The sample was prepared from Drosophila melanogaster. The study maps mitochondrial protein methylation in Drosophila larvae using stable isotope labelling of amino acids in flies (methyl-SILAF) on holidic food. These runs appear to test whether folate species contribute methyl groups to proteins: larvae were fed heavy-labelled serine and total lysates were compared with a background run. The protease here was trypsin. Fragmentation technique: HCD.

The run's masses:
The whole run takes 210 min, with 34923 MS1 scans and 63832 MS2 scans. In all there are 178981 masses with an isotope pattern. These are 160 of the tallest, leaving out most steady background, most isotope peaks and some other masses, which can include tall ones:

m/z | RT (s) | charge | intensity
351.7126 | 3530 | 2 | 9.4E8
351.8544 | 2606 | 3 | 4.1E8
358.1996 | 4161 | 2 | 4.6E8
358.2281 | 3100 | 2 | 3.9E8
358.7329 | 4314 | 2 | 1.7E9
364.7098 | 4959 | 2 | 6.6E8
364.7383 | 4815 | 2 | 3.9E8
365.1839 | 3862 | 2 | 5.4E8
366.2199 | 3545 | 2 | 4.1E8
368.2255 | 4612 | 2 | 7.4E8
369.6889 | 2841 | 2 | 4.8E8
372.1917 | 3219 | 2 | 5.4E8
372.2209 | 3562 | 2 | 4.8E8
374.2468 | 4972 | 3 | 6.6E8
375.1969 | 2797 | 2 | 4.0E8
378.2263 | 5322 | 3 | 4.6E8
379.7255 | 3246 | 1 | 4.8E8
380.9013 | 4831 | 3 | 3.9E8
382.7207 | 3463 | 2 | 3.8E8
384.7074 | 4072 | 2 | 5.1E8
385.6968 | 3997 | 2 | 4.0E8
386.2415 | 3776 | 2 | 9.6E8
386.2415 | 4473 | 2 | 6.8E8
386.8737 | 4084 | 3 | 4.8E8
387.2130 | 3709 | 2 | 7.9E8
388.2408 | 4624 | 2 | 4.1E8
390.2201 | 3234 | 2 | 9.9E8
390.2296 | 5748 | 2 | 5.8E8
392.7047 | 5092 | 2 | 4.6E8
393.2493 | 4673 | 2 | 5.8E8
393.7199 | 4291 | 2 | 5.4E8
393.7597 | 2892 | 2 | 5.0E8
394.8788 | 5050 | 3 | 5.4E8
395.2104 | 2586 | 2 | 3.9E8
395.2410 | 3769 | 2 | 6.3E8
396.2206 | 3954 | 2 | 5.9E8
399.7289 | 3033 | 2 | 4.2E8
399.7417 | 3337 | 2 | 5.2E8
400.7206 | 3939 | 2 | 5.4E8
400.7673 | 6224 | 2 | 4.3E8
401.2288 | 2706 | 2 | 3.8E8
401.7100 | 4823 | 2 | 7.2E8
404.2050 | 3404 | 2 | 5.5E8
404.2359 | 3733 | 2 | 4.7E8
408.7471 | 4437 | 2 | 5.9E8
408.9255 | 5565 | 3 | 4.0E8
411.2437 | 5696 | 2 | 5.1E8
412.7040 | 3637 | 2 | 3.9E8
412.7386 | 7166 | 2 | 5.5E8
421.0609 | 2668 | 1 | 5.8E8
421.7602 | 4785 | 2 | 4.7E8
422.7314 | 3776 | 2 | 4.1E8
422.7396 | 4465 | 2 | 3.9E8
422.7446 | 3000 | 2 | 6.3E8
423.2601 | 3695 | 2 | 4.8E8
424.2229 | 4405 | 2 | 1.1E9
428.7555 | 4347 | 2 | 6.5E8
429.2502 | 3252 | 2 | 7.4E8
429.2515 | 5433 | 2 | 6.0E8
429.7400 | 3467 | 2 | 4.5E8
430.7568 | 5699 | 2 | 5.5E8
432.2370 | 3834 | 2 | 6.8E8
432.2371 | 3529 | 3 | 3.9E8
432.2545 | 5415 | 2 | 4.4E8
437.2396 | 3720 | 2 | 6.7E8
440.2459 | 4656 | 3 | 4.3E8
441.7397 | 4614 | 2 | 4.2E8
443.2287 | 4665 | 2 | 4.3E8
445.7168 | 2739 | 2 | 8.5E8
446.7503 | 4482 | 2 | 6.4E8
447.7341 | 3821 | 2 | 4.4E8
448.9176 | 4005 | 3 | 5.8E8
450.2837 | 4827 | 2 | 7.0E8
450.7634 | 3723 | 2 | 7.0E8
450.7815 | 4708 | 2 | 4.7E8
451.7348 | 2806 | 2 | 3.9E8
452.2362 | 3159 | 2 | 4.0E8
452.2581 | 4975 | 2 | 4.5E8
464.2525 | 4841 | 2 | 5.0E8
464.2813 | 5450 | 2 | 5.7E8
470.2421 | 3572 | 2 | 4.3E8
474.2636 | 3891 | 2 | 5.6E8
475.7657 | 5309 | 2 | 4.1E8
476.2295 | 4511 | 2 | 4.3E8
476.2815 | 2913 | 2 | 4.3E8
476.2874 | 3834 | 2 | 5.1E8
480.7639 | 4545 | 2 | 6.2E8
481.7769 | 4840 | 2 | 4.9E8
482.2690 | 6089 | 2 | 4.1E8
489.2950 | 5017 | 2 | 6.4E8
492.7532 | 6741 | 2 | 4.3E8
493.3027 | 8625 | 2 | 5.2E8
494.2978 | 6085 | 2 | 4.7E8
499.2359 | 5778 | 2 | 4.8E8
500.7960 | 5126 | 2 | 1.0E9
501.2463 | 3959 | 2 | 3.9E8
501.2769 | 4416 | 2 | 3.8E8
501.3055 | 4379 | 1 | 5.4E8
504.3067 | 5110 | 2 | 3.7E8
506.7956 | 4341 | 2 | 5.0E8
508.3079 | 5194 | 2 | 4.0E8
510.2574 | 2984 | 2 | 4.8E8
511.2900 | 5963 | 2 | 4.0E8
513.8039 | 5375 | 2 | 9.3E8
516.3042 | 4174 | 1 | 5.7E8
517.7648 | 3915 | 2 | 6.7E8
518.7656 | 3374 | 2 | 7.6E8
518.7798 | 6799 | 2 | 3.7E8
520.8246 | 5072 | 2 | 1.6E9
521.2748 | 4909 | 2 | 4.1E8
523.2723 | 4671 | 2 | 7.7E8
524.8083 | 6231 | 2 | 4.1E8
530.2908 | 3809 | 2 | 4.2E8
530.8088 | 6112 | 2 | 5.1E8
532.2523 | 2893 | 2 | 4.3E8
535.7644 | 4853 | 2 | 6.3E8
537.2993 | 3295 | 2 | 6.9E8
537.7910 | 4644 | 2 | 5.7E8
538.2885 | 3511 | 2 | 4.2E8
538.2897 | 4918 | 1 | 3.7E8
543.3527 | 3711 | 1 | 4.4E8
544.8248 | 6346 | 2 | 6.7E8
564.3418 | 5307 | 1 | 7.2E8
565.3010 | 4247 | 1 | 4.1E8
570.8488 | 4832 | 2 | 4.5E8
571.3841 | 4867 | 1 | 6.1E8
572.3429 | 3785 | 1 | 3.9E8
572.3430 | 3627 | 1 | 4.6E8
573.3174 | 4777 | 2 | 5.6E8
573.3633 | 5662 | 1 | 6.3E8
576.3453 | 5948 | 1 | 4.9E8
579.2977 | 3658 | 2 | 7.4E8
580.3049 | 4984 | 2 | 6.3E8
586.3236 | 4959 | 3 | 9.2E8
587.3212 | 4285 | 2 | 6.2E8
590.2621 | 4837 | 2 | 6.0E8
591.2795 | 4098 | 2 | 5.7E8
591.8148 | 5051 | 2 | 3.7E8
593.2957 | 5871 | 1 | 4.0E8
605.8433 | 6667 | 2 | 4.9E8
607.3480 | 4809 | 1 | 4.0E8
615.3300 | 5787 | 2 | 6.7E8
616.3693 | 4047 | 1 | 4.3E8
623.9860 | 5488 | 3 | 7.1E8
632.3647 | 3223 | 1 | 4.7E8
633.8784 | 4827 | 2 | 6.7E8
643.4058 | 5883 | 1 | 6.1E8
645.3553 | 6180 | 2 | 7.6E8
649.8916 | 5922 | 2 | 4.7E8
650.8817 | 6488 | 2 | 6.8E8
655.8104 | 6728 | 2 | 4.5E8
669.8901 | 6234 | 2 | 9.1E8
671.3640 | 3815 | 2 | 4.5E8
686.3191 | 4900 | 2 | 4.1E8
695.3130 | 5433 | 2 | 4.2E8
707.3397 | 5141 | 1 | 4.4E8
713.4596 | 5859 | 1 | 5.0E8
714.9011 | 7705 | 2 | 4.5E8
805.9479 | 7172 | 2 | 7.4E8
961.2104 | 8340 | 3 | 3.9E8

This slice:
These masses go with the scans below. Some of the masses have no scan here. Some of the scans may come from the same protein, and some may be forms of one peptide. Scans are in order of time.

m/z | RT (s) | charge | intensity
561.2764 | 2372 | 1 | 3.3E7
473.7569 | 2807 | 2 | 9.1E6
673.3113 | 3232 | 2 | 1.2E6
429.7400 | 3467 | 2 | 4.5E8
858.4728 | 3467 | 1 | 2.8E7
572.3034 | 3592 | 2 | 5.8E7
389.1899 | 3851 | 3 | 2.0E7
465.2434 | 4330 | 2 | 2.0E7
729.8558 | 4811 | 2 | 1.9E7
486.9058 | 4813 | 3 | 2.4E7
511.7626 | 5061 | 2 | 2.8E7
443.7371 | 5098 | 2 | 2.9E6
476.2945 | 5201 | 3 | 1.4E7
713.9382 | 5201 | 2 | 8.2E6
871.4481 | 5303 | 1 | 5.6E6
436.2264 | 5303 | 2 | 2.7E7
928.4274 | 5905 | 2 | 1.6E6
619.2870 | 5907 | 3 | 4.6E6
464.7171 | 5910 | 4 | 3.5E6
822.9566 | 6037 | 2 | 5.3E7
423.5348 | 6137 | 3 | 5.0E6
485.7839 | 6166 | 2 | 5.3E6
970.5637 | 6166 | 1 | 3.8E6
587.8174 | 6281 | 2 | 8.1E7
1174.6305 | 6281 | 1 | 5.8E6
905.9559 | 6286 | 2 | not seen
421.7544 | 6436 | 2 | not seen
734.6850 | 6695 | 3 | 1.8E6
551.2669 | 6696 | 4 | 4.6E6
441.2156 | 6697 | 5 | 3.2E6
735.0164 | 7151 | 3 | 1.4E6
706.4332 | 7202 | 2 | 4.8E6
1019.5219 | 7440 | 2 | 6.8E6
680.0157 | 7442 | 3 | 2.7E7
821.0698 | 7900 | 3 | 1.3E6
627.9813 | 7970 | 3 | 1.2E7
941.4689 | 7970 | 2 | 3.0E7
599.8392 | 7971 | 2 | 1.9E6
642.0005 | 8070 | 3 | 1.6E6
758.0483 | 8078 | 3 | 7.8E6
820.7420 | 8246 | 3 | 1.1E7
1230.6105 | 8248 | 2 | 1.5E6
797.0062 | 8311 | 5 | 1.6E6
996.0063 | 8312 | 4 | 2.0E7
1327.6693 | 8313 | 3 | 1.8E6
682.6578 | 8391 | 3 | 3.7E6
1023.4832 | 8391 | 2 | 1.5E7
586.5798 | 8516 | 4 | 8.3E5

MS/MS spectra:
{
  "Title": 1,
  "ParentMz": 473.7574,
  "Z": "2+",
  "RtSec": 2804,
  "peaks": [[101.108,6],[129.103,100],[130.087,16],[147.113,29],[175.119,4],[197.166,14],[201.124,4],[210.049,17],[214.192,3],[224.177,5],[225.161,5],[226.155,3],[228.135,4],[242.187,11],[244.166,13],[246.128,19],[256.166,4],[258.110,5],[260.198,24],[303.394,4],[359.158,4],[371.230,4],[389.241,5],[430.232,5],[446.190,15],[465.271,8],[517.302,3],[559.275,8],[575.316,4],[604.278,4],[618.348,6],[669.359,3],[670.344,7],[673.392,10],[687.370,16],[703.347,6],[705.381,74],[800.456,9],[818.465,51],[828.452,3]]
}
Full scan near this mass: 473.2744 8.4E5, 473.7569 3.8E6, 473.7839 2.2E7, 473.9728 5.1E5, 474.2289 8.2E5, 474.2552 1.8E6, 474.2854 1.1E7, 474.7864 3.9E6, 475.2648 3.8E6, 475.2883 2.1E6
Annotation:
y1-H2O	129.103
y1	147.113
a2	246.128
y1-NH3	130.087
y2	244.166
y6	673.392
imm(K)	101.108
b6	703.347
b5	604.278
y2-H2O	226.155
Top hit: C[+57.0215]LSKDVPK
Match confidence: very high

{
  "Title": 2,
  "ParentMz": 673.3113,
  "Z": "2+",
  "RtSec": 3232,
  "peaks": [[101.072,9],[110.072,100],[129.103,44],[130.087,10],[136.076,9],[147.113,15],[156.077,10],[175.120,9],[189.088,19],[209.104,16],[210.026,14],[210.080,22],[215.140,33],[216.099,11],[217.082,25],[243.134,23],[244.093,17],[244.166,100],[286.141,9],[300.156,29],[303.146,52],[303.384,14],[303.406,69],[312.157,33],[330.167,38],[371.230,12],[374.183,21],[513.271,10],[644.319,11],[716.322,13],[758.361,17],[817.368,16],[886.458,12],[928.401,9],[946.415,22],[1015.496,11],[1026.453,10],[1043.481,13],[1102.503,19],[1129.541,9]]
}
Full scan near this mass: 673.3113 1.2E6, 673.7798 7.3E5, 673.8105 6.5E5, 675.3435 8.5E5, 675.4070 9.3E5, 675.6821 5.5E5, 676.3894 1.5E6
Annotation:
imm(H)	110.072
y2	303.146
b2	217.082
y3	374.183
a2	189.088
y7	758.361
b10	1043.481
y8	886.458
y9	1015.496
y6	644.319
b10-NH3	1026.453
y10	1129.541
Top hit: SENEKNNGVAHF
Match confidence: very high

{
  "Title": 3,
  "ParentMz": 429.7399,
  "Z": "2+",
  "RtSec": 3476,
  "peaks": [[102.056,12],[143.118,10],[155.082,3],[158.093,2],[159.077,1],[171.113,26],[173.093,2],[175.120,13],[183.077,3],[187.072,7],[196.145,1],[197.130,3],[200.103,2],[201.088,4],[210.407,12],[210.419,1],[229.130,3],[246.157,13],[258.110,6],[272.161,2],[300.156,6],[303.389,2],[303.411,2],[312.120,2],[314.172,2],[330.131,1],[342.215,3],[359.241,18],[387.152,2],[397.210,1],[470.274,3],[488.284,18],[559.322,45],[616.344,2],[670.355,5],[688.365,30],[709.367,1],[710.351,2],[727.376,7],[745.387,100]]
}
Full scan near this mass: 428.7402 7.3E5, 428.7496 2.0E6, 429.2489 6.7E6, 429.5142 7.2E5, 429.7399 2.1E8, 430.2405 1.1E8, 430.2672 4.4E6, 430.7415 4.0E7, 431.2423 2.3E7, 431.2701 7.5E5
Annotation:
y7	745.387
y5	559.322
y6	688.365
b2	171.113
y4	488.284
y3	359.241
y2	246.157
y1	175.120
imm(E)	102.056
a2	143.118
int. GE	187.072
y7-H2O	727.376
b3	300.156
int. GEA	258.110
y6-H2O	670.355
int. EA	201.088
y4-H2O	470.274
y2-NH3	229.130
y3-NH3	342.215
int. EA-H2O	183.077
int. GEAE	387.152
y1-NH3	158.093
a3	272.161
int. EAE-H2O	312.120
int. AEI	314.172
int. EA-CO	173.093
int. GE-CO	159.077
int. EAE	330.131
Top hit: LGEAEIAR
Match confidence: very high

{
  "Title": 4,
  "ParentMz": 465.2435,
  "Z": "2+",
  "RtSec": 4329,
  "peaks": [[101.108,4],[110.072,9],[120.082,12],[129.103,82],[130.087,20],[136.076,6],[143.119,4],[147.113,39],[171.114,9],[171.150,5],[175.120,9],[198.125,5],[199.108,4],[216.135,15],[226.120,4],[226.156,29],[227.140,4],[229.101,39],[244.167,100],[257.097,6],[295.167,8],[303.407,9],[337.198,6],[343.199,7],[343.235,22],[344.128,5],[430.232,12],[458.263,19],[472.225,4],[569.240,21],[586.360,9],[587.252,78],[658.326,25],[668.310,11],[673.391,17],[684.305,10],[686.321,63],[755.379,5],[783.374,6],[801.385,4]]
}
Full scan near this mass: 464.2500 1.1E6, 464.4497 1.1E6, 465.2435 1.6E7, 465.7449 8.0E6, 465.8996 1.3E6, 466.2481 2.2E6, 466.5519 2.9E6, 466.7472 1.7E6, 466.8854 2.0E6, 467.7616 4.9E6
Relative to scan 1, the neutral mass is about 17.03 Da lighter. The peaks in common include that scan's y1, y2 and y6. Shifted by that mass: that scan's b5 to 587.252, b6 to 686.321.
Annotation:
y2	244.167
y1-H2O	129.103
b5	587.252
b6	686.321
y1	147.113
a2	229.101
y2-H2O	226.156
a6	658.326
y3	343.235
b5-H2O	569.240
y1-NH3	130.087
y4	458.263
y6	673.391
int. SK	216.135
int. SKDV	430.232
b6-H2O	668.310
y5	586.360
int. KDV	343.199
b7	783.374
y6²⁺	337.198
b2	257.097
int. SK-H2O	198.125
a7	755.379
b3	344.128
imm(K)	101.108
b4	472.225
y2-NH3	227.140
Top hit: C[+39.9949]LSKDVPK
Match confidence: moderate

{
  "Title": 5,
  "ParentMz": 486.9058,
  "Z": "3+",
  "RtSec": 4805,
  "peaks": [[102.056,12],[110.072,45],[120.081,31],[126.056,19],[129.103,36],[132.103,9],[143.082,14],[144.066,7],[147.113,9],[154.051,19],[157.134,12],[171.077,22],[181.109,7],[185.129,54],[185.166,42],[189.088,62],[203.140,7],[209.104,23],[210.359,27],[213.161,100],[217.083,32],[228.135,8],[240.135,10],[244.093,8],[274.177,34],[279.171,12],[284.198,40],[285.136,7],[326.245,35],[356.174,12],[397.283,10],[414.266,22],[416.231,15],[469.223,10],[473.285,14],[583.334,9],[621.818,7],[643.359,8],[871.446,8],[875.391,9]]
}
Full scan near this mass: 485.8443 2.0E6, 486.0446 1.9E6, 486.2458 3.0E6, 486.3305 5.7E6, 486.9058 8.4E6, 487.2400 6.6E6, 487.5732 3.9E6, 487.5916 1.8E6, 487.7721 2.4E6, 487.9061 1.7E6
Compared with scan 2, this peptide measures about 113.09 Da heavier. Shared peaks include scan 2's b2. Moved by the same mass: that scan's y2 to 416.231 (y3 here), y7 to 871.446 (y8 here).
Annotation:
a2	189.088
imm(H)	110.072
b2	217.083
imm(F)	120.081
y3	416.231
int. AHF	356.174
y2	279.171
imm(E)	102.056
y1	132.103
int. GVA	228.135
y8	871.446
y6	643.359
y11²⁺	621.818
Top hit: SENEKNNGVAHFL
Match confidence: high

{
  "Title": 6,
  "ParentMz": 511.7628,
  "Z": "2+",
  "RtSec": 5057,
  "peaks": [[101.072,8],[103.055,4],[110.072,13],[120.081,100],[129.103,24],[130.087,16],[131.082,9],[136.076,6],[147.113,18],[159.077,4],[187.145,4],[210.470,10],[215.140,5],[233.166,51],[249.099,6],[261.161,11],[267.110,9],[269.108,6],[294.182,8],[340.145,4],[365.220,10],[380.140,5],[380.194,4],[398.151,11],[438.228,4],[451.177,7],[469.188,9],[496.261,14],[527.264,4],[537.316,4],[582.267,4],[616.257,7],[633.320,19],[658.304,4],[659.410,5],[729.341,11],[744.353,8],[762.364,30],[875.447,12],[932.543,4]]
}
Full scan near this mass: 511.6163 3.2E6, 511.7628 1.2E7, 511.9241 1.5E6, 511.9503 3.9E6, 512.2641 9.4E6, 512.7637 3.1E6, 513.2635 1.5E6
Annotation:
imm(F)	120.081
a2	233.166
y6	762.364
y1-H2O	129.103
y5	633.320
y1	147.113
y1-NH3	130.087
y4	496.261
imm(H)	110.072
y7	875.447
int. EHM	398.151
b2	261.161
b6	729.341
y3	365.220
int. EH	267.110
int. EHMA	469.188
y2	294.182
y6-H2O	744.353
int. EH-H2O	249.099
int. HM	269.108
int. EHM-H2O	380.140
int. LEH	380.194
y7²⁺	438.228
b5	658.304
int. HMA	340.145
b4	527.264
Top hit: FLEHMAFK
Match confidence: very high

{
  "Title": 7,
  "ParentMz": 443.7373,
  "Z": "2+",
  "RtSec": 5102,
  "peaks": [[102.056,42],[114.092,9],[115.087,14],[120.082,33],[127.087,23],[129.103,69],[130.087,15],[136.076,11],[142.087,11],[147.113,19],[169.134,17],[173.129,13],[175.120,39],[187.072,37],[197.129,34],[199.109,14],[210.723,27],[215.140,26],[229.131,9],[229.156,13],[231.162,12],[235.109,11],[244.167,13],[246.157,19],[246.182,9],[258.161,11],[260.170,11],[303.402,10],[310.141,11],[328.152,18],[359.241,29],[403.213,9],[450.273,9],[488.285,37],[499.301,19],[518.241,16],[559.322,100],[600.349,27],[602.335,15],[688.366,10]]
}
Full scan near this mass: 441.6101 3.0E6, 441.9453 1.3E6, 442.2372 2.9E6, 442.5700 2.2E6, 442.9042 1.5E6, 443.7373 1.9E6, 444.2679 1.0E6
Relative to scan 3, this peptide measures about 27.99 Da heavier. Recurring here: scan 3's y1, y2, y3, y4, y5 and y6. Shifted by that mass: that scan's b2 to 199.109, b3 to 328.152.
Annotation:
y5	559.322
imm(E)	102.056
y1	175.120
y4	488.285
y3	359.241
y2	246.157
b3	328.152
b2	199.109
b1	142.087
b3-H2O	310.141
y6	688.366
y2-NH3	229.131
a1	114.092
Top hit: [+27.9949]-LGEAEIAR
Match confidence: high

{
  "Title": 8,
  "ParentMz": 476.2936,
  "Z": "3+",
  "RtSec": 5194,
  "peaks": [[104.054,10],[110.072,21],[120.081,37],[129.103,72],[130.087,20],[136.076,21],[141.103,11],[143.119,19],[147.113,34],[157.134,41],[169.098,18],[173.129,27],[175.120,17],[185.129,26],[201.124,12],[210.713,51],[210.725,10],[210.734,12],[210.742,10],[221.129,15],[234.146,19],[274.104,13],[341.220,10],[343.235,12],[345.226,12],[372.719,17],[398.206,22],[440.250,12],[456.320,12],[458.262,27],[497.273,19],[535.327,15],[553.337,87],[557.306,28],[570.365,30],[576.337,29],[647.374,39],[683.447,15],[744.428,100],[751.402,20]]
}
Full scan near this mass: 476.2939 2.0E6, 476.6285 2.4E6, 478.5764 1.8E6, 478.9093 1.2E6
Annotation:
y7	744.428
b5-NH3	553.337
y1-H2O	129.103
y6	647.374
y1	147.113
b5	570.365
y5	576.337
int. VT-CO	173.129
y4-NH3	458.262
int. PATQ	398.206
y1-NH3	130.087
int. PATQV	497.273
int. PA	169.098
y7²⁺	372.719
b6	683.447
int. VT	201.124
b4	456.320
b3	343.235
int. PA-CO	141.103
int. LLN	341.220
Top hit: KTLLNIPATQVTK
Match confidence: very high

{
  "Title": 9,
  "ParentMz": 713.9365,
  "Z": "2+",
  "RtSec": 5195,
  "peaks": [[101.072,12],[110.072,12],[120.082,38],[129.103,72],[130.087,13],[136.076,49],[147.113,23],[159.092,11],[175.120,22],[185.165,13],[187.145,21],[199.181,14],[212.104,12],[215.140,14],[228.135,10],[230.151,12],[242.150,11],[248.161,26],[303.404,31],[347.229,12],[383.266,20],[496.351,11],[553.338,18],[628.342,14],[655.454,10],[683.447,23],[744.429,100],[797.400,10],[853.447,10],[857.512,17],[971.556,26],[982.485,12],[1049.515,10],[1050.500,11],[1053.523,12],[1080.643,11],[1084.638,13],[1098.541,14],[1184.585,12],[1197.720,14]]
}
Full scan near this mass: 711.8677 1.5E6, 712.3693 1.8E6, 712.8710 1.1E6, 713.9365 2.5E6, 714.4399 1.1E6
The same neutral mass as scan 8, at another charge and at about the same time. Shared peaks include scan 8's b6, y1 and y7.
Annotation:
y7	744.429
y1-H2O	129.103
y9	971.556
y2	248.161
y1	147.113
b6	683.447
b5-NH3	553.338
y8	857.512
y11	1197.720
y10	1084.638
y1-NH3	130.087
imm(Q)	101.072
y3	347.229
b2	230.151
b10	1080.643
a6	655.454
Top hit: KTLLNIPATQVTK
Match confidence: very high

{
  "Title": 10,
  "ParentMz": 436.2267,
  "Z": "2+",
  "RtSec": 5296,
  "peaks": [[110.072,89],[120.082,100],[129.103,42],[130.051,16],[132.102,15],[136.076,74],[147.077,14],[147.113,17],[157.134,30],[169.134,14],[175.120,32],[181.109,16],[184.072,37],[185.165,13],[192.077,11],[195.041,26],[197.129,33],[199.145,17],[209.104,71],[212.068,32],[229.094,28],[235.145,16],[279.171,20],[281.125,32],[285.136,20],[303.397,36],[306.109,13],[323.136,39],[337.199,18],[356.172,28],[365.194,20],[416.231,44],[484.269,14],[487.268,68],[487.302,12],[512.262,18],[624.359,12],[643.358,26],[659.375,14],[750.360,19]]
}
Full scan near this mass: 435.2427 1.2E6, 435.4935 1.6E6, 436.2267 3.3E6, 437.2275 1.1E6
Relative to scan 5, this peptide measures about 587.26 Da lighter. Recurring here: scan 5's y1, y2, y3 and y6.
Annotation:
imm(F)	120.082
imm(H)	110.072
y4	487.268
y3	416.231
b2-NH3	212.068
b2	229.094
int. AHF	356.172
y6	643.358
y2	279.171
int. GVAH	365.194
y1	132.102
Top hit: NNGVAHFL
Match confidence: very high

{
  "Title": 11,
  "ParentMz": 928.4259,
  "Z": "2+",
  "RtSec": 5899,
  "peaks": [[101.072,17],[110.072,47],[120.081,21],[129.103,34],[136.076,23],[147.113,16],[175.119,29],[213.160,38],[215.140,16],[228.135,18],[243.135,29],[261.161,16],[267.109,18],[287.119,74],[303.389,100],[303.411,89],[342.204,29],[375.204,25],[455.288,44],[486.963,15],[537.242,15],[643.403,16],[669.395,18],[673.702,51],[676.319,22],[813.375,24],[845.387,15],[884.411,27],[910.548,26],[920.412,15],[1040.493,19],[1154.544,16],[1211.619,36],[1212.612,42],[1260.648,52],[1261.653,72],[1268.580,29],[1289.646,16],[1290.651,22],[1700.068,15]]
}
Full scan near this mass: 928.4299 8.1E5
Against scan 5, this peptide measures about 397.14 Da heavier. Shifted by that mass: scan 5's y2 to 676.319 (y5 here), y3 to 813.375 (y6 here), y6 to 1040.493 (y9 here), y8 to 1268.580 (y11 here).
Annotation:
y2	287.119
imm(H)	110.072
y11	1268.580
y7	884.411
y6	813.375
y5	676.319
imm(F)	120.081
y9	1040.493
int. GVA	228.135
y10	1154.544
b15-NH3²⁺	845.387
Top hit: SENEKNNGVAHFLEHM
Match confidence: high

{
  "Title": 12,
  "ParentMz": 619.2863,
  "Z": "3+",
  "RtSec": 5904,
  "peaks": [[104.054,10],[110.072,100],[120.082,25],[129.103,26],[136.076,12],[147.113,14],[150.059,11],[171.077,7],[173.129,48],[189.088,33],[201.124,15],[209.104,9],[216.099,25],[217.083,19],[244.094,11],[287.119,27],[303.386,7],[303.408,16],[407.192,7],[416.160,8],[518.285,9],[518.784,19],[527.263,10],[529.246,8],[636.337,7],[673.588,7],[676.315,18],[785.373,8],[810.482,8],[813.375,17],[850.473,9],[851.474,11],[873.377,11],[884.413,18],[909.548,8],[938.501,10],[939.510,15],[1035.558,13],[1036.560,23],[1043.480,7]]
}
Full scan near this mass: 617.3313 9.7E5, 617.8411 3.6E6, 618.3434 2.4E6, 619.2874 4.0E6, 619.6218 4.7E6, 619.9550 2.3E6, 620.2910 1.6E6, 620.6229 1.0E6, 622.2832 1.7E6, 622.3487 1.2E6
Same neutral mass as scan 11, at another charge and at about the same time. Recurring here: that scan's y2, y5, y6 and y7.
Annotation:
imm(H)	110.072
a2	189.088
y2	287.119
imm(F)	120.082
int. EN-CO	216.099
b2	217.083
y5	676.315
y7	884.413
y6	813.375
int. EN	244.094
b8	873.377
y1	150.059
int. HFLE	527.263
imm(M)	104.054
int. AH	209.104
b14²⁺	785.373
y4	529.246
y3	416.160
y6²⁺	407.192
b10	1043.480
Top hit: SENEKNNGVAHFLEHM
Match confidence: very high

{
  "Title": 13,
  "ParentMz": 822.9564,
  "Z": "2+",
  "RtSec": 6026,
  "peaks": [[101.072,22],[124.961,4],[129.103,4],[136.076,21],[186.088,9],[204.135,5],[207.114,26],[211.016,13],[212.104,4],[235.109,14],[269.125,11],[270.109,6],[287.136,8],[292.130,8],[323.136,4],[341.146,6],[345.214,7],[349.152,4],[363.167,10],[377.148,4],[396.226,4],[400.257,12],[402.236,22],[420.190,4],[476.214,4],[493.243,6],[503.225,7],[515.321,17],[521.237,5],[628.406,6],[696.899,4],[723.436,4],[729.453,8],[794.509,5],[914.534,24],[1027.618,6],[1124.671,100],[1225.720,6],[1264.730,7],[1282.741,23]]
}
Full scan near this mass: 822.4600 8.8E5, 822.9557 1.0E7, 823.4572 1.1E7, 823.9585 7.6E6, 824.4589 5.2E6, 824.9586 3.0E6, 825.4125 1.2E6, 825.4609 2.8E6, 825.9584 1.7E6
Annotation:
y11	1124.671
a2	207.114
y9	914.534
y13	1282.741
y4	402.236
imm(Q)	101.072
imm(Y)	136.076
y5	515.321
b2	235.109
int. QGT-H2O	269.125
b3	363.167
int. QG	186.088
int. YQ	292.130
int. QGT	287.136
y7	729.453
b5-H2O	503.225
y13-H2O	1264.730
y3	345.214
y10	1027.618
y12	1225.720
y6	628.406
a5	493.243
b5	521.237
y1-H2O	129.103
int. YQG	349.152
y14-H2O²⁺	696.899
int. PLGQ	396.226
b4	420.190
Top hit: AYQGTPLGQTILGPTK
Match confidence: very high

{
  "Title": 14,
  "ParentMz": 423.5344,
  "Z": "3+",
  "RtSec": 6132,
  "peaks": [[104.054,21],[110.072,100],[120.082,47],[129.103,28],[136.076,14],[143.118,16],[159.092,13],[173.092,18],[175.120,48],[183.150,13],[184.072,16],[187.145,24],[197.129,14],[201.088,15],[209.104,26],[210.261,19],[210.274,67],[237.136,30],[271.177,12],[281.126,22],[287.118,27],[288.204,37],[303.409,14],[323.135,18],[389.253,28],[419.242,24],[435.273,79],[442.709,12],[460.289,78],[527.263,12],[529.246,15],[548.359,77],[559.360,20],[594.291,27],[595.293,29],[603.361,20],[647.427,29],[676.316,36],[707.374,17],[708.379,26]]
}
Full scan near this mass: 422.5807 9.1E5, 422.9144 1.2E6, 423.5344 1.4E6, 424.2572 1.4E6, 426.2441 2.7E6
Against scan 12, the neutral mass is about 587.26 Da lighter. Shared peaks include that scan's y2, y4 and y5.
Annotation:
imm(H)	110.072
imm(F)	120.082
y5	676.316
y2	287.118
imm(M)	104.054
y4	529.246
y7²⁺	442.709
int. HFLE	527.263
Top hit: NNGVAHFLEHM
Match confidence: moderate

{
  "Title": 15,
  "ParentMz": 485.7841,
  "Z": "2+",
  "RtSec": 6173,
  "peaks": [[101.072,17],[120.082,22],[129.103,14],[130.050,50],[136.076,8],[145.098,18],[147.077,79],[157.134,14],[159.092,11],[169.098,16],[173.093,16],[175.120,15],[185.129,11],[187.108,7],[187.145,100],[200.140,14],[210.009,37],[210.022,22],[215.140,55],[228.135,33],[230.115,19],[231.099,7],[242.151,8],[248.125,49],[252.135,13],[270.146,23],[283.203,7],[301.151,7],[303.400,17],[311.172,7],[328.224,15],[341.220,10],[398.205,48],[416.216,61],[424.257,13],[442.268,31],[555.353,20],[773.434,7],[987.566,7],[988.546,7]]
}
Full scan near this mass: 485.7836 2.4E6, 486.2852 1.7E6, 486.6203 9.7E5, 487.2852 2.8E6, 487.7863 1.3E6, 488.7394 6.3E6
Annotation:
a2	187.145
y1	147.077
y4	416.216
b2	215.140
y1-NH3	130.050
y2	248.125
y4-H2O	398.205
int. LN	228.135
b4	442.268
int. PAT	270.146
b5	555.353
y2-H2O	230.115
int. AT-CO	145.098
imm(Q)	101.072
int. PA	169.098
int. AT	173.093
b3	328.224
int. LN-CO	200.140
b4-H2O	424.257
int. PAT-H2O	252.135
int. LLN	341.220
y3-H2O	301.151
y2-NH3	231.099
Top hit: TLLNIPATQ
Match confidence: very high

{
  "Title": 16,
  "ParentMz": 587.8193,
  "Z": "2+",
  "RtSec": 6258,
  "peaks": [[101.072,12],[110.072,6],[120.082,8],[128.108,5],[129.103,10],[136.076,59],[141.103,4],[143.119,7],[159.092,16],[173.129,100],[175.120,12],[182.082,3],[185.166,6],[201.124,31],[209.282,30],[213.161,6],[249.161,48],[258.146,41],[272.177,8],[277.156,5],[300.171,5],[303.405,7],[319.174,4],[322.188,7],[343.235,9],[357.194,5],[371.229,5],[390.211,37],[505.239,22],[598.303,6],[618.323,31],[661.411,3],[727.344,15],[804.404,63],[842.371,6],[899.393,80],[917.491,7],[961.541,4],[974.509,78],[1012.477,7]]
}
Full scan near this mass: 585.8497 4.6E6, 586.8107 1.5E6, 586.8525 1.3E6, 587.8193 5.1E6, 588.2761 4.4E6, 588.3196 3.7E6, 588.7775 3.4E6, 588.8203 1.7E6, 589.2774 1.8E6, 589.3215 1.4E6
Annotation:
a2	173.129
y9	974.509
y7	804.404
b3	258.146
y4	390.211
y6	618.323
b2	201.124
y5	505.239
imm(W)	159.092
y1	175.120
a4	343.235
int. LW-CO	272.177
y8	917.491
int. LW	300.171
int. GLW	357.194
b4	371.229
y3	319.174
Top hit: TVGLWIDAGSR
Match confidence: very high

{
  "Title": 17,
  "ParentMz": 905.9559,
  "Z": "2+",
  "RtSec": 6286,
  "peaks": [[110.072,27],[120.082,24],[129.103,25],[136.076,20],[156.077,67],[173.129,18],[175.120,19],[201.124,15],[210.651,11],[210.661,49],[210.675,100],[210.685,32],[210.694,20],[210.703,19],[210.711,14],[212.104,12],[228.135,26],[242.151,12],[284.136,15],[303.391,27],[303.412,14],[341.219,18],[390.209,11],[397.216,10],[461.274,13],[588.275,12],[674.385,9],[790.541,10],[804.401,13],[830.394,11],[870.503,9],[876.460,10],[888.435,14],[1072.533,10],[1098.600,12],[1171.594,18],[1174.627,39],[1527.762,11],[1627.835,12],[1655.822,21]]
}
Annotation:
y1	156.077
imm(H)	110.072
b15	1655.822
b10	1171.594
y3	284.136
b5	588.275
int. LGA	242.151
a15	1627.835
b7	830.394
b13	1527.762
b9	1072.533
y4	397.216
Top hit: RSQTDLELEVENLGAH
Match confidence: high

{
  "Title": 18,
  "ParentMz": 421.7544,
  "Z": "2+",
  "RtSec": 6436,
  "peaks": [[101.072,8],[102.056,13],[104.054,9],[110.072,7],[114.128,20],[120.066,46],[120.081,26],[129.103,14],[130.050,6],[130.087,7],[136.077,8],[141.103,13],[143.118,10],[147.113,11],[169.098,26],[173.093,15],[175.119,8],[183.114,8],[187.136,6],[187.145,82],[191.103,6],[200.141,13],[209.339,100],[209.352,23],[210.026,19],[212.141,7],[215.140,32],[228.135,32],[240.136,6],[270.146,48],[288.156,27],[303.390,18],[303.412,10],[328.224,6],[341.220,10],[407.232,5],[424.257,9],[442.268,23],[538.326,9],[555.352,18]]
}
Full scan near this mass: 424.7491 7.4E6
Against scan 15, this peptide measures about 128.06 Da lighter. Shared peaks include that scan's b2, b3, b4 and b5. Shifted by that mass: scan 15's y2 to 120.066 (y1 here), y4 to 288.156 (y3 here).
Annotation:
a2	187.145
y3-H2O	270.146
y1	120.066
b2	215.140
int. LN	228.135
y3	288.156
int. PA	169.098
b4	442.268
b5	555.352
y2-H2O	173.093
int. PA-CO	141.103
y1-H2O	102.056
int. LN-CO	200.141
int. LLN	341.220
b5-NH3	538.326
b4-H2O	424.257
y2	191.103
b3	328.224
Top hit: TLLNIPAT
Match confidence: very high

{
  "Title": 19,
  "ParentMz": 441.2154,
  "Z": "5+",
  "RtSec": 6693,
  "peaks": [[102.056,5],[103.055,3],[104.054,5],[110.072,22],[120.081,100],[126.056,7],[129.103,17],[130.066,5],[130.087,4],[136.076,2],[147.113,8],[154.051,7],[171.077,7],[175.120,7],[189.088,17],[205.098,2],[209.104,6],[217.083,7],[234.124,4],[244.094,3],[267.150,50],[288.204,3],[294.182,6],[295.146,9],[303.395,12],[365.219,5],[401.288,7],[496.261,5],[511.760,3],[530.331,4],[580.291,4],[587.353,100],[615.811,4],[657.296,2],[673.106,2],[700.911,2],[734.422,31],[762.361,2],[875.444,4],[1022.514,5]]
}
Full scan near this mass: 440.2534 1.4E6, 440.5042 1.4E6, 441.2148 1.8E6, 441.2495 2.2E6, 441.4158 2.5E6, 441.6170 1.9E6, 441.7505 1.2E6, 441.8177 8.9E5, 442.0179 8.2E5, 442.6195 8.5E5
Relative to scan 12, this peptide measures about 346.20 Da heavier. The peaks in common include that scan's b2. Moved by the same mass, divided by the ion's charge: that scan's y1 to 496.261 (y4 here), y3 to 762.361 (y6 here), y4 to 875.444 (y7 here), y5 to 1022.514 (y8 here), y6²⁺ to 580.291 (y9²⁺ here).
Annotation:
imm(F)	120.081
imm(H)	110.072
y1-H2O	129.103
a2	189.088
y1	147.113
b2	217.083
int. AH	209.104
y2	294.182
y8	1022.514
y4	496.261
imm(E)	102.056
y3	365.219
imm(M)	104.054
y1-NH3	130.087
y9²⁺	580.291
y7	875.444
y10²⁺	615.811
int. EN	244.094
y8²⁺	511.760
y6	762.361
Top hit: SENEKNNGVAHFLEHMAFK
Match confidence: very high

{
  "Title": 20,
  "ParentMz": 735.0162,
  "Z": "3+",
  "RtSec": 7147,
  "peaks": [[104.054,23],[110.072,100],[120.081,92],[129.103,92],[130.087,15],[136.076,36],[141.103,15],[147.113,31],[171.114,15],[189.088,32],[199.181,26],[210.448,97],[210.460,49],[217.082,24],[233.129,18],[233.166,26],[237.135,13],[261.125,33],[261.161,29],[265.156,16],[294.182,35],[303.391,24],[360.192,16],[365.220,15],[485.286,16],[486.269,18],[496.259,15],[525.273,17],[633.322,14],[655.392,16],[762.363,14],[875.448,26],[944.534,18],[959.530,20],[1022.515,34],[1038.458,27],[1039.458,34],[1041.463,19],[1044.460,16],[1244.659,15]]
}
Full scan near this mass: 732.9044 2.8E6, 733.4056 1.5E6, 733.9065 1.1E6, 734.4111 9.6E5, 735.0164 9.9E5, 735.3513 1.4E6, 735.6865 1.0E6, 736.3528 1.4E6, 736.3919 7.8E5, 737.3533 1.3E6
Against scan 19, the neutral mass is about 0.99 Da heavier. The peaks in common include scan 19's b2, y1, y2, y3, y4, y6, y7 and y8.
Annotation:
imm(H)	110.072
y1-H2O	129.103
imm(F)	120.081
y2	294.182
y8	1022.515
a2	189.088
y1	147.113
int. FL	261.161
int. FL-CO	233.166
y7	875.448
b2	217.082
imm(M)	104.054
b10	1044.460
y4	496.259
y1-NH3	130.087
int. VA	171.114
y3	365.220
y5	633.322
y6	762.363
Top hit: SENEKNN[+0.9840]GVAHFLEHMAFK
Match confidence: moderate
Competing matches: SENEKN[+0.9840]NGVAHFLEHMAFK, very low; SEN[+0.9840]EKNNGVAHFLEHMAFK, very low

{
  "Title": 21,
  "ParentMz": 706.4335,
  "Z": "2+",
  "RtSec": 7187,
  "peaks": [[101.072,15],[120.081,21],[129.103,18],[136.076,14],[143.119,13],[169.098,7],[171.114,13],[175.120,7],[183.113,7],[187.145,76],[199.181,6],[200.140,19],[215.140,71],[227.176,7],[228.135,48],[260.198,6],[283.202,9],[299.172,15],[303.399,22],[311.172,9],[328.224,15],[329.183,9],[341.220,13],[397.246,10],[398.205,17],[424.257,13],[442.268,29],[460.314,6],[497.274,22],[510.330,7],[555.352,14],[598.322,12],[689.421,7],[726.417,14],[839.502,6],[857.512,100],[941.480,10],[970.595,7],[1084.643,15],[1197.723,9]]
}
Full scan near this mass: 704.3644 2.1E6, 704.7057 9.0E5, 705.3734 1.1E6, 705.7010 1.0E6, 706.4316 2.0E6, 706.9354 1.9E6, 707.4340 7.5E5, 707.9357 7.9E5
Compared with scan 15, the neutral mass is about 441.30 Da heavier. The peaks in common include that scan's b2, b3, b4 and b5. Shifted by that mass: that scan's y2 to 689.421 (y6 here), y4 to 857.512 (y8 here).
Annotation:
y8	857.512
a2	187.145
b2	215.140
int. LN	228.135
b4	442.268
int. PATQV	497.274
int. LN-CO	200.140
int. PATQ	398.205
b3	328.224
y10	1084.643
imm(Q)	101.072
b5	555.352
int. LLN	341.220
b4-H2O	424.257
int. PATQVT	598.322
int. TQV	329.183
y11	1197.723
int. TQV-H2O	311.172
int. LL	227.176
y9	970.595
y6	689.421
int. PA	169.098
y2	260.198
int. LL-CO	199.181
y4	460.314
y8-H2O	839.502
Top hit: TLLNIPATQVTKL
Match confidence: very high

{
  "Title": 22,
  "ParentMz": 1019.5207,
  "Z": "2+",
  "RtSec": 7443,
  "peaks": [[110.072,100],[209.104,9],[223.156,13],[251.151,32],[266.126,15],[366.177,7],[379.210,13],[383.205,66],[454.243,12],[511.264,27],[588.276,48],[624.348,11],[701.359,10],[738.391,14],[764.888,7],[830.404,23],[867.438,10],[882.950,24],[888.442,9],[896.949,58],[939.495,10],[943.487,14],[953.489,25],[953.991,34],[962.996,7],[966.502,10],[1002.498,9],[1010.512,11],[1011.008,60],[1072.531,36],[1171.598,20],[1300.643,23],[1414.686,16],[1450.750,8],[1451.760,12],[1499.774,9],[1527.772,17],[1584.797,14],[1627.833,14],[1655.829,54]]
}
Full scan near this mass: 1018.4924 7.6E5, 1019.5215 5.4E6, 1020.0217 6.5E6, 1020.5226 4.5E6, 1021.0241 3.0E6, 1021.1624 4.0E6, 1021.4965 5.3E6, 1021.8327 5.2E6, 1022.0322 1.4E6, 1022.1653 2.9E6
Compared with scan 17, this peptide measures about 227.13 Da heavier. Shared peaks include that scan's b5, b7, b9, b10, b13 and b15. Moved by the same mass: scan 17's y1 to 383.205 (y3 here), y3 to 511.264 (y5 here), y4 to 624.348 (y6 here).
Annotation:
imm(H)	110.072
y3	383.205
p-NH3²⁺	1011.008
b16²⁺	896.949
b15	1655.829
b5	588.276
b9	1072.531
b17²⁺ 13C	953.991
int. HL	251.151
y5	511.264
b17²⁺	953.489
b11	1300.643
b7	830.404
b10	1171.598
b13	1527.772
b12	1414.686
int. GAH	266.126
b8	943.487
b14	1584.797
a15	1627.833
y7	738.391
int. HL-CO	223.156
int. LGAH	379.210
y4	454.243
y13 13C	1451.760
y6	624.348
p-H2O²⁺	1010.512
y9	966.502
y8	867.438
b6	701.359
int. AH	209.104
a13	1499.774
b16-NH3²⁺	888.442
y13	1450.750
y3-NH3	366.177
Top hit: RSQTDLELEVENLGAHLN
Match confidence: very high

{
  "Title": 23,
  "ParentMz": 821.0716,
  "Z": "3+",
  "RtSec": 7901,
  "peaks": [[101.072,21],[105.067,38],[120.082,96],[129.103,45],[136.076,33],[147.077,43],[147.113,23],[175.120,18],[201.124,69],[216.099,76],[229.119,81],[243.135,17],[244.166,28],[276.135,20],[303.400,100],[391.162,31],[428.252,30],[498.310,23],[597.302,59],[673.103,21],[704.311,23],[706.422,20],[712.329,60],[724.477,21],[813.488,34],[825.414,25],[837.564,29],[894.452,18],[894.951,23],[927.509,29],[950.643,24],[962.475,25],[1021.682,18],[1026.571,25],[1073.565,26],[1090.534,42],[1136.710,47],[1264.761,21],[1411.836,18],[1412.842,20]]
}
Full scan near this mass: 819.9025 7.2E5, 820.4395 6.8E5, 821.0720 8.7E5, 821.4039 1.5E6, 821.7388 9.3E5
Annotation:
b2	216.099
y6	712.329
y5	597.302
y10	1090.534
imm(Y)	136.076
y8	962.475
y7	825.414
y16²⁺ 13C	894.951
imm(Q)	101.072
y1	175.120
y16²⁺	894.452
Top hit: SQTDLELEVENLGAHLN[+0.9840]AYTSR
Match confidence: high

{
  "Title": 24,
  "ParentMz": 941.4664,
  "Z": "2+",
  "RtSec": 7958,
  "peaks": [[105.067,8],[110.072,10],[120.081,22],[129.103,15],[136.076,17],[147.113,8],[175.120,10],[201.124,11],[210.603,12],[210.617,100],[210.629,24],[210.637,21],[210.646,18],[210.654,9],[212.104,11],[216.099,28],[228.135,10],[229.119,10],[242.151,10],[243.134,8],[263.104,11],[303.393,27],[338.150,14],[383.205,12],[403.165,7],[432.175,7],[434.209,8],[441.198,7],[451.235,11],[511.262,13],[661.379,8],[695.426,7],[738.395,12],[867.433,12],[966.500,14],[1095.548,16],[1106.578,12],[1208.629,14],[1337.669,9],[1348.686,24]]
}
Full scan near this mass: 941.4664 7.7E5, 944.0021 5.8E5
Against scan 22, this peptide measures about 156.11 Da lighter. Shared peaks include scan 22's y3, y5, y7, y8 and y9. Moved by the same mass: that scan's b5 to 432.175 (b4 here).
Annotation:
b2	216.099
y10	1095.548
y9	966.500
y11	1208.629
y5	511.262
y8	867.433
y3	383.205
y7	738.395
y2-H2O	228.135
imm(H)	110.072
int. LGA	242.151
y2-NH3	229.119
y12	1337.669
b4	432.175
Top hit: SQTDLELEVENLGAHLN
Match confidence: very high

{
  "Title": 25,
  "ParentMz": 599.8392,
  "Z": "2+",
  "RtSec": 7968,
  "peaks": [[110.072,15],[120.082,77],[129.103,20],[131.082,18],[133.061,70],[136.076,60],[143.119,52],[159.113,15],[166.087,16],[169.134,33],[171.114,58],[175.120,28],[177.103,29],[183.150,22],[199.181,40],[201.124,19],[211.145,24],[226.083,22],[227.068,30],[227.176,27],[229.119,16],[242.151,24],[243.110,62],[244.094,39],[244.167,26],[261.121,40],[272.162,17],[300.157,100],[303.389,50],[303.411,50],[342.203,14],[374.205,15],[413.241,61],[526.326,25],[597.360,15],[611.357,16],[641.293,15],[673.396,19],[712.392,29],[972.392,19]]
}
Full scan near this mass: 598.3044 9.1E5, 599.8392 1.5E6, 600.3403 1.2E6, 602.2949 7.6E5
Annotation:
b3	300.157
y1	133.061
y2-H2O	243.110
b4	413.241
b2	171.114
a2	143.119
y2	261.121
y2-NH3	244.094
b7	712.392
b5	526.326
a3	272.162
b6	597.360
y3	374.205
int. VEI	342.203
Top hit: AVEILADIIQN
Match confidence: very high

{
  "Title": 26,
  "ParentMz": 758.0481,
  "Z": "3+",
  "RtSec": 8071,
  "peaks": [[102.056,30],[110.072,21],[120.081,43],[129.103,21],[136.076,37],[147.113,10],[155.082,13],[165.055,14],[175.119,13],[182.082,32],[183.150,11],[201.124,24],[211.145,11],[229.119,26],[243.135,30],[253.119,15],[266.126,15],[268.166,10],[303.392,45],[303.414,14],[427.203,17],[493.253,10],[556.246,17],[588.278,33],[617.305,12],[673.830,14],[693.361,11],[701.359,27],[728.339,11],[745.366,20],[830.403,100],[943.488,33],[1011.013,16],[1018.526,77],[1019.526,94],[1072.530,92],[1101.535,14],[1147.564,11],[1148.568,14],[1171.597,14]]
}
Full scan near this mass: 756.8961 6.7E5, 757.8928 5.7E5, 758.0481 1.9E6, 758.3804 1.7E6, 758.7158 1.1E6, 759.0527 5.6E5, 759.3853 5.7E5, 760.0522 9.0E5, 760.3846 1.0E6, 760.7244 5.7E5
Compared with scan 22, this peptide measures about 234.10 Da heavier. Shared peaks include that scan's b5, b6, b7, b8, b9 and b10. Shifted by that mass: that scan's y3 to 617.305 (y5 here), y5 to 745.366 (y7 here), y8 to 1101.535 (y10 here).
Annotation:
b7	830.403
b9	1072.530
imm(Y)	136.076
b5	588.278
b8	943.488
y1	182.082
imm(E)	102.056
int. LE	243.135
b6	701.359
int. DL	229.119
int. DL-CO	201.124
imm(H)	110.072
y7	745.366
y2	253.119
int. GAH	266.126
b10	1171.597
y10	1101.535
y5	617.305
y7-NH3	728.339
Top hit: RSQTDLELEVENLGAHLNAY
Match confidence: very high

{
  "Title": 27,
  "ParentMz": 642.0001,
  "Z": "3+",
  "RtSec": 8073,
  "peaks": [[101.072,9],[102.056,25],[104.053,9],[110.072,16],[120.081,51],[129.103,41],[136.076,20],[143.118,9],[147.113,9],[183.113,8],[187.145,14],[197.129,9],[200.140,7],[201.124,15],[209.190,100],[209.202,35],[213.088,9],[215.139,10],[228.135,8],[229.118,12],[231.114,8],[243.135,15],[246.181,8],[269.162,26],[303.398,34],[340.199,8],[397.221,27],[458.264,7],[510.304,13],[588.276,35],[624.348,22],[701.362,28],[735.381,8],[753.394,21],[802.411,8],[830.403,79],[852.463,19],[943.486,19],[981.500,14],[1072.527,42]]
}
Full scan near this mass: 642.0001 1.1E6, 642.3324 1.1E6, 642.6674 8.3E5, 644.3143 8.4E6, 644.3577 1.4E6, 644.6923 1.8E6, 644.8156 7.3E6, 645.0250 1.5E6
Relative to scan 17, the neutral mass is about 113.08 Da heavier. Shared peaks include scan 17's b5, b7 and b9. Shifted by that mass: that scan's y1 to 269.162 (y2 here), y3 to 397.221 (y4 here), y4 to 510.304 (y5 here).
Annotation:
b7	830.403
b9	1072.527
b5	588.276
b6	701.362
y4	397.221
y2	269.162
imm(E)	102.056
y6	624.348
y7	753.394
b8	943.486
y8	852.463
imm(H)	110.072
int. LE	243.135
int. DL-CO	201.124
y9	981.500
y5	510.304
int. DL	229.118
int. LE-CO	215.139
imm(Q)	101.072
y7-H2O	735.381
y3	340.199
int. NL	228.135
a7	802.411
int. NL-CO	200.140
Top hit: RSQTDLELEVENLGAHL
Match confidence: very high

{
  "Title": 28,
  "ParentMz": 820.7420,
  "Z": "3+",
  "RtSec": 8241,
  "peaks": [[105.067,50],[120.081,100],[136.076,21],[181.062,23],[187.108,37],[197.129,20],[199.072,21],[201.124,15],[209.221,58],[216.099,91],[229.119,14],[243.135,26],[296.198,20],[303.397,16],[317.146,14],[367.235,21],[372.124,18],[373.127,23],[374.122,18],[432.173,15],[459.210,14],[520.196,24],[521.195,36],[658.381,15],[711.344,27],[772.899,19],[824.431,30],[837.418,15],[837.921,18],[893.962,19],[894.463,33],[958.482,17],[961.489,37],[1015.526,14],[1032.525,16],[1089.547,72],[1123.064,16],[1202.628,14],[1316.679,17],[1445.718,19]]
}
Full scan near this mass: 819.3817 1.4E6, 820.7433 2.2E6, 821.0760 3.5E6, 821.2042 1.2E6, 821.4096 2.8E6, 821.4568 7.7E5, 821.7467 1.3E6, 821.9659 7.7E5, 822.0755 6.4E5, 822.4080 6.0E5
Against scan 23, this peptide measures about 0.99 Da lighter. The peaks in common include that scan's b2. Moved by the same mass, divided by the ion's charge: that scan's y6 to 711.344, y7 to 824.431, y8 to 961.489, y10 to 1089.547, y16²⁺ to 893.962.
Annotation:
b2	216.099
y10	1089.547
y8	961.489
y16²⁺ 13C	894.463
y7	824.431
y6	711.344
int. LE	243.135
b2-NH3	199.072
imm(Y)	136.076
y14²⁺	772.899
y16²⁺	893.962
y13	1445.718
y15²⁺ 13C	837.921
y17²⁺	958.482
y12	1316.679
y9	1032.525
y20²⁺	1123.064
int. DL-CO	201.124
y15²⁺	837.418
b4	432.173
int. DL	229.119
b3	317.146
int. TDLE	459.210
y11	1202.628
Top hit: SQTDLELEVENLGAHLNAYTSR
Match confidence: very high

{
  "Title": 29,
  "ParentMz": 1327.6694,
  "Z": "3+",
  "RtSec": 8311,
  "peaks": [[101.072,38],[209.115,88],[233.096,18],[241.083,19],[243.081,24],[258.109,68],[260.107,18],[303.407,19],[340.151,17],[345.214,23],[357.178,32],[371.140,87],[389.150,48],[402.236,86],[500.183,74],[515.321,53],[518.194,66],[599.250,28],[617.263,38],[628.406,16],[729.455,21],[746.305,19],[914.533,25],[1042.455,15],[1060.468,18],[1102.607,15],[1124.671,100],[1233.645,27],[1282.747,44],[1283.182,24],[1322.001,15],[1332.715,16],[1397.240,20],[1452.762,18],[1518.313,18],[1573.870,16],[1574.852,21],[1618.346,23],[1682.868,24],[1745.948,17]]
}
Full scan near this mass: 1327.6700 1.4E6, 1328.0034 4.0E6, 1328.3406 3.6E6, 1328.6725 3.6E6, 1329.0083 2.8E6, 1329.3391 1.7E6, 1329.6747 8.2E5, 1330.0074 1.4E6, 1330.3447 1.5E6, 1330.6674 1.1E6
Compared with scan 13, the neutral mass is about 2336.09 Da heavier. Shared peaks include that scan's y3, y4, y5, y6, y7, y9, y11 and y13.
Annotation:
y11	1124.671
b3-H2O	371.140
y4	402.236
b4-H2O	500.183
int. QE	258.109
b4	518.194
y5	515.321
b3	389.150
y13	1282.747
b5	617.263
imm(Q)	101.072
int. QEV	357.178
b5-H2O	599.250
y23²⁺	1233.645
y9	914.533
b2-H2O	243.081
y24²⁺	1283.182
y31²⁺	1682.868
y3	345.214
y30²⁺	1618.346
y7	729.455
y26²⁺	1397.240
b6	746.305
int. MQ	260.107
a2	233.096
b9	1060.468
y27-NH3²⁺	1452.762
y17	1745.948
y6	628.406
y25²⁺	1332.715
y15	1573.870
b9-H2O	1042.455
y21²⁺	1102.607
p-NH3³⁺	1322.001
Top hit: EMQEVESNLQEVVFDHLHATAYQGTPLGQTILGPTK
Match confidence: very high

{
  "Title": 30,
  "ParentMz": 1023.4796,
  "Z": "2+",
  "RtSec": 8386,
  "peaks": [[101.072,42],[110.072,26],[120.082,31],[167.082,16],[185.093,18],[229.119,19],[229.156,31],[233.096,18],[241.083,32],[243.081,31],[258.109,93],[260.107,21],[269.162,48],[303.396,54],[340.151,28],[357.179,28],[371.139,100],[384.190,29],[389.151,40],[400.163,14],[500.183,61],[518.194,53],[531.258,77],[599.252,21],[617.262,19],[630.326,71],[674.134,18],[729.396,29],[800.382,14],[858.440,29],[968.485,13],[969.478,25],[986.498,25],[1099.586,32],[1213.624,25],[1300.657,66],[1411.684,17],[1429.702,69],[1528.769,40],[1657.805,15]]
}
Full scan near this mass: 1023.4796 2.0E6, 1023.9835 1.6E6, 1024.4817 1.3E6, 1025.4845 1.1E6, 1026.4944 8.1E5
Relative to scan 29, the neutral mass is about 1935.04 Da lighter. Recurring here: that scan's b3, b4 and b5.
Annotation:
b3-H2O	371.139
int. QE	258.109
y4	531.258
y5	630.326
y12	1429.702
y11	1300.657
b4-H2O	500.183
b4	518.194
y2	269.162
imm(Q)	101.072
y13	1528.769
b3	389.151
y9	1099.586
imm(F)	120.082
b2-H2O	243.081
y6	729.396
y3	384.190
y7	858.440
int. QEV	357.179
imm(H)	110.072
y10	1213.624
y8	986.498
y8-NH3	969.478
int. MQ	260.107
b5-H2O	599.252
int. EV	229.119
b5	617.262
a2	233.096
y12-H2O	1411.684
y14	1657.805
int. FDH	400.163
y8-H2O	968.485
Top hit: EMQEVESNLQEVVFDHL
Match confidence: very high

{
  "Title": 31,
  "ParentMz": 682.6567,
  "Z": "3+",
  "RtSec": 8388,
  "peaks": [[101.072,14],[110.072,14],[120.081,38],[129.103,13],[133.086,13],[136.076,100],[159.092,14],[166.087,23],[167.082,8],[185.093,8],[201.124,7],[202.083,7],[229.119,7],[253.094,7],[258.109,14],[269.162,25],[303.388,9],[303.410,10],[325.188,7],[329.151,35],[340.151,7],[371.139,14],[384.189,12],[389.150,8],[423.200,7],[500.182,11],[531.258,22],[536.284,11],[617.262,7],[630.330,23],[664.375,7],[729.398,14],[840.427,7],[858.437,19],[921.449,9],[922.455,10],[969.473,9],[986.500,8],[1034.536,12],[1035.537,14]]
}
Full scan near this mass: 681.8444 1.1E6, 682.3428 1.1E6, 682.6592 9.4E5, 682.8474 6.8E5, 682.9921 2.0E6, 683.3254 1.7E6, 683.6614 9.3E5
Same neutral mass as scan 30, in a different charge state and at about the same time. The peaks in common include that scan's b5, y2, y3, y4, y5, y6, y7 and y8.
Annotation:
imm(F)	120.081
y2	269.162
y5	630.330
y4	531.258
y7	858.437
b3-H2O	371.139
imm(Q)	101.072
y6	729.398
imm(H)	110.072
y3	384.189
b4-H2O	500.182
y8-NH3	969.473
y8	986.500
b3	389.150
b5	617.262
y7-H2O	840.427
Top hit: EMQEVESNLQEVVFDHL
Match confidence: very high

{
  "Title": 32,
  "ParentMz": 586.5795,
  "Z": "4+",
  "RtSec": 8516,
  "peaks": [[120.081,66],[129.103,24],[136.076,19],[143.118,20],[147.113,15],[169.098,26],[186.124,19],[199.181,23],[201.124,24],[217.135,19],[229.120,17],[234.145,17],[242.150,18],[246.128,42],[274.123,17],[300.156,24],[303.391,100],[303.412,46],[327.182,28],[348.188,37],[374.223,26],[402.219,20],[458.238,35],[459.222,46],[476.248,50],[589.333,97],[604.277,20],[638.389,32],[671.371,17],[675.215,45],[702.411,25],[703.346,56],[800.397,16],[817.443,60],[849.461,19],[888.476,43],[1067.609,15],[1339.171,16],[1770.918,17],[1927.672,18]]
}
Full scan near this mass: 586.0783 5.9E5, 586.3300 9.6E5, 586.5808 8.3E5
Annotation:
y5	589.333
y7	817.443
b6	703.346
y4	476.248
y4-NH3	459.222
y8	888.476
a2	246.128
y3	348.188
y4-H2O	458.238
int. PKAVEI	638.389
y6	702.411
int. AVE	300.156
int. LS	201.124
y1-H2O	129.103
b5	604.277
int. IQ	242.150
b2	274.123
int. VE	229.120
y2	234.145
b7	800.397
y1	147.113
Top hit: C[+57.0215]LSKDVPKAVEILADIIQNSK picked at isotope +2
Match confidence: very high

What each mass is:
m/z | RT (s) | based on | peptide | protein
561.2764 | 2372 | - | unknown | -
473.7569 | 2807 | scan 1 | C[+57.0215]LSKDVPK | UQCR-C1
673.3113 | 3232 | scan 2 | SENEKNNGVAHF | UQCR-C1
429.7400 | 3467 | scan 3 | LGEAEIAR | UQCR-C1
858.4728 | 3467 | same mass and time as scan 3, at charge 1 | LGEAEIAR | UQCR-C1
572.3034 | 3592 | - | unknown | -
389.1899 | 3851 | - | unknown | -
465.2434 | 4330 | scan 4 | C[+39.9949]LSKDVPK (uncertain) | UQCR-C1, if the peptide is right
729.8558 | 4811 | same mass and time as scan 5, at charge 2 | SENEKNNGVAHFL | UQCR-C1
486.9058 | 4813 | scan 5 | SENEKNNGVAHFL | UQCR-C1
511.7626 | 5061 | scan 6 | FLEHMAFK | UQCR-C1
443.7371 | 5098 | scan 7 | [+27.9949]-LGEAEIAR | UQCR-C1
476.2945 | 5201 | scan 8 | KTLLNIPATQVTK | UQCR-C1
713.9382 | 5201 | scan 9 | KTLLNIPATQVTK | UQCR-C1
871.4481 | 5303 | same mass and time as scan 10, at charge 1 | NNGVAHFL | UQCR-C1
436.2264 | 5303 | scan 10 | NNGVAHFL | UQCR-C1
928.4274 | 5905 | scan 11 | SENEKNNGVAHFLEHM | UQCR-C1
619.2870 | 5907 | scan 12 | SENEKNNGVAHFLEHM | UQCR-C1
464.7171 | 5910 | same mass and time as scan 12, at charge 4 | SENEKNNGVAHFLEHM | UQCR-C1
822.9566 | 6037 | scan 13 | AYQGTPLGQTILGPTK | UQCR-C1
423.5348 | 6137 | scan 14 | NNGVAHFLEHM (uncertain) | UQCR-C1, if the peptide is right
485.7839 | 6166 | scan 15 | TLLNIPATQ | UQCR-C1
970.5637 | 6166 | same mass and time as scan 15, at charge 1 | TLLNIPATQ | UQCR-C1
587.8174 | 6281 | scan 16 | TVGLWIDAGSR | UQCR-C1
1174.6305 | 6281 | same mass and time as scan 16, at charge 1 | TVGLWIDAGSR | UQCR-C1
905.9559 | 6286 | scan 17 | RSQTDLELEVENLGAH | UQCR-C1
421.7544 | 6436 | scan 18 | TLLNIPAT | UQCR-C1
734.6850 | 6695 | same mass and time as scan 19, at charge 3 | SENEKNNGVAHFLEHMAFK | UQCR-C1
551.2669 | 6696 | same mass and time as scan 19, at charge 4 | SENEKNNGVAHFLEHMAFK | UQCR-C1
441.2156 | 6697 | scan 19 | SENEKNNGVAHFLEHMAFK | UQCR-C1
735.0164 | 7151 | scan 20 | SENEKNN[+0.9840]GVAHFLEHMAFK (site uncertain) | UQCR-C1
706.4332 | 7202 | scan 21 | TLLNIPATQVTKL | UQCR-C1
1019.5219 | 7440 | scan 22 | RSQTDLELEVENLGAHLN | UQCR-C1
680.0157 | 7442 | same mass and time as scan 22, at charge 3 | RSQTDLELEVENLGAHLN | UQCR-C1
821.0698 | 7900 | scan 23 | SQTDLELEVENLGAHLN[+0.9840]AYTSR | UQCR-C1
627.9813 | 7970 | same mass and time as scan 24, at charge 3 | SQTDLELEVENLGAHLN | UQCR-C1
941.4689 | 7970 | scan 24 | SQTDLELEVENLGAHLN | UQCR-C1
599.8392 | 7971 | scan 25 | AVEILADIIQN | UQCR-C1
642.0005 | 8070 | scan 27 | RSQTDLELEVENLGAHL | UQCR-C1
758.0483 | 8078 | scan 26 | RSQTDLELEVENLGAHLNAY | UQCR-C1
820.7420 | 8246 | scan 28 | SQTDLELEVENLGAHLNAYTSR | UQCR-C1
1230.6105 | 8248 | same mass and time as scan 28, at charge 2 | SQTDLELEVENLGAHLNAYTSR | UQCR-C1
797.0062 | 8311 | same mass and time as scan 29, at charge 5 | EMQEVESNLQEVVFDHLHATAYQGTPLGQTILGPTK | UQCR-C1
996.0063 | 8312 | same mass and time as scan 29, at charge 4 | EMQEVESNLQEVVFDHLHATAYQGTPLGQTILGPTK | UQCR-C1
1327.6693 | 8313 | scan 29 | EMQEVESNLQEVVFDHLHATAYQGTPLGQTILGPTK | UQCR-C1
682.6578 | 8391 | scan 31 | EMQEVESNLQEVVFDHL | UQCR-C1
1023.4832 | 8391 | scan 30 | EMQEVESNLQEVVFDHL | UQCR-C1
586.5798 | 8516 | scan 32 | C[+57.0215]LSKDVPKAVEILADIIQNSK picked at isotope +2 | UQCR-C1

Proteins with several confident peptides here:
- Scans 1, 2, 3, 5, 6, 7, 8, 9, 10, 11, 12, 13, 15, 16, 17, 18, 19, 20, 21, 22, 23, 24, 25, 26, 27, 28, 29, 30, 31 and 32: 24 peptides of Mitochondrial-processing peptidase subunit beta (UQCR-C1, Q9VFF0). These scans cover residues 33-46, 63-92, 97-119, 128-156 and 164-199 of its 470 residues. Scans 4 and 14 may belong here too.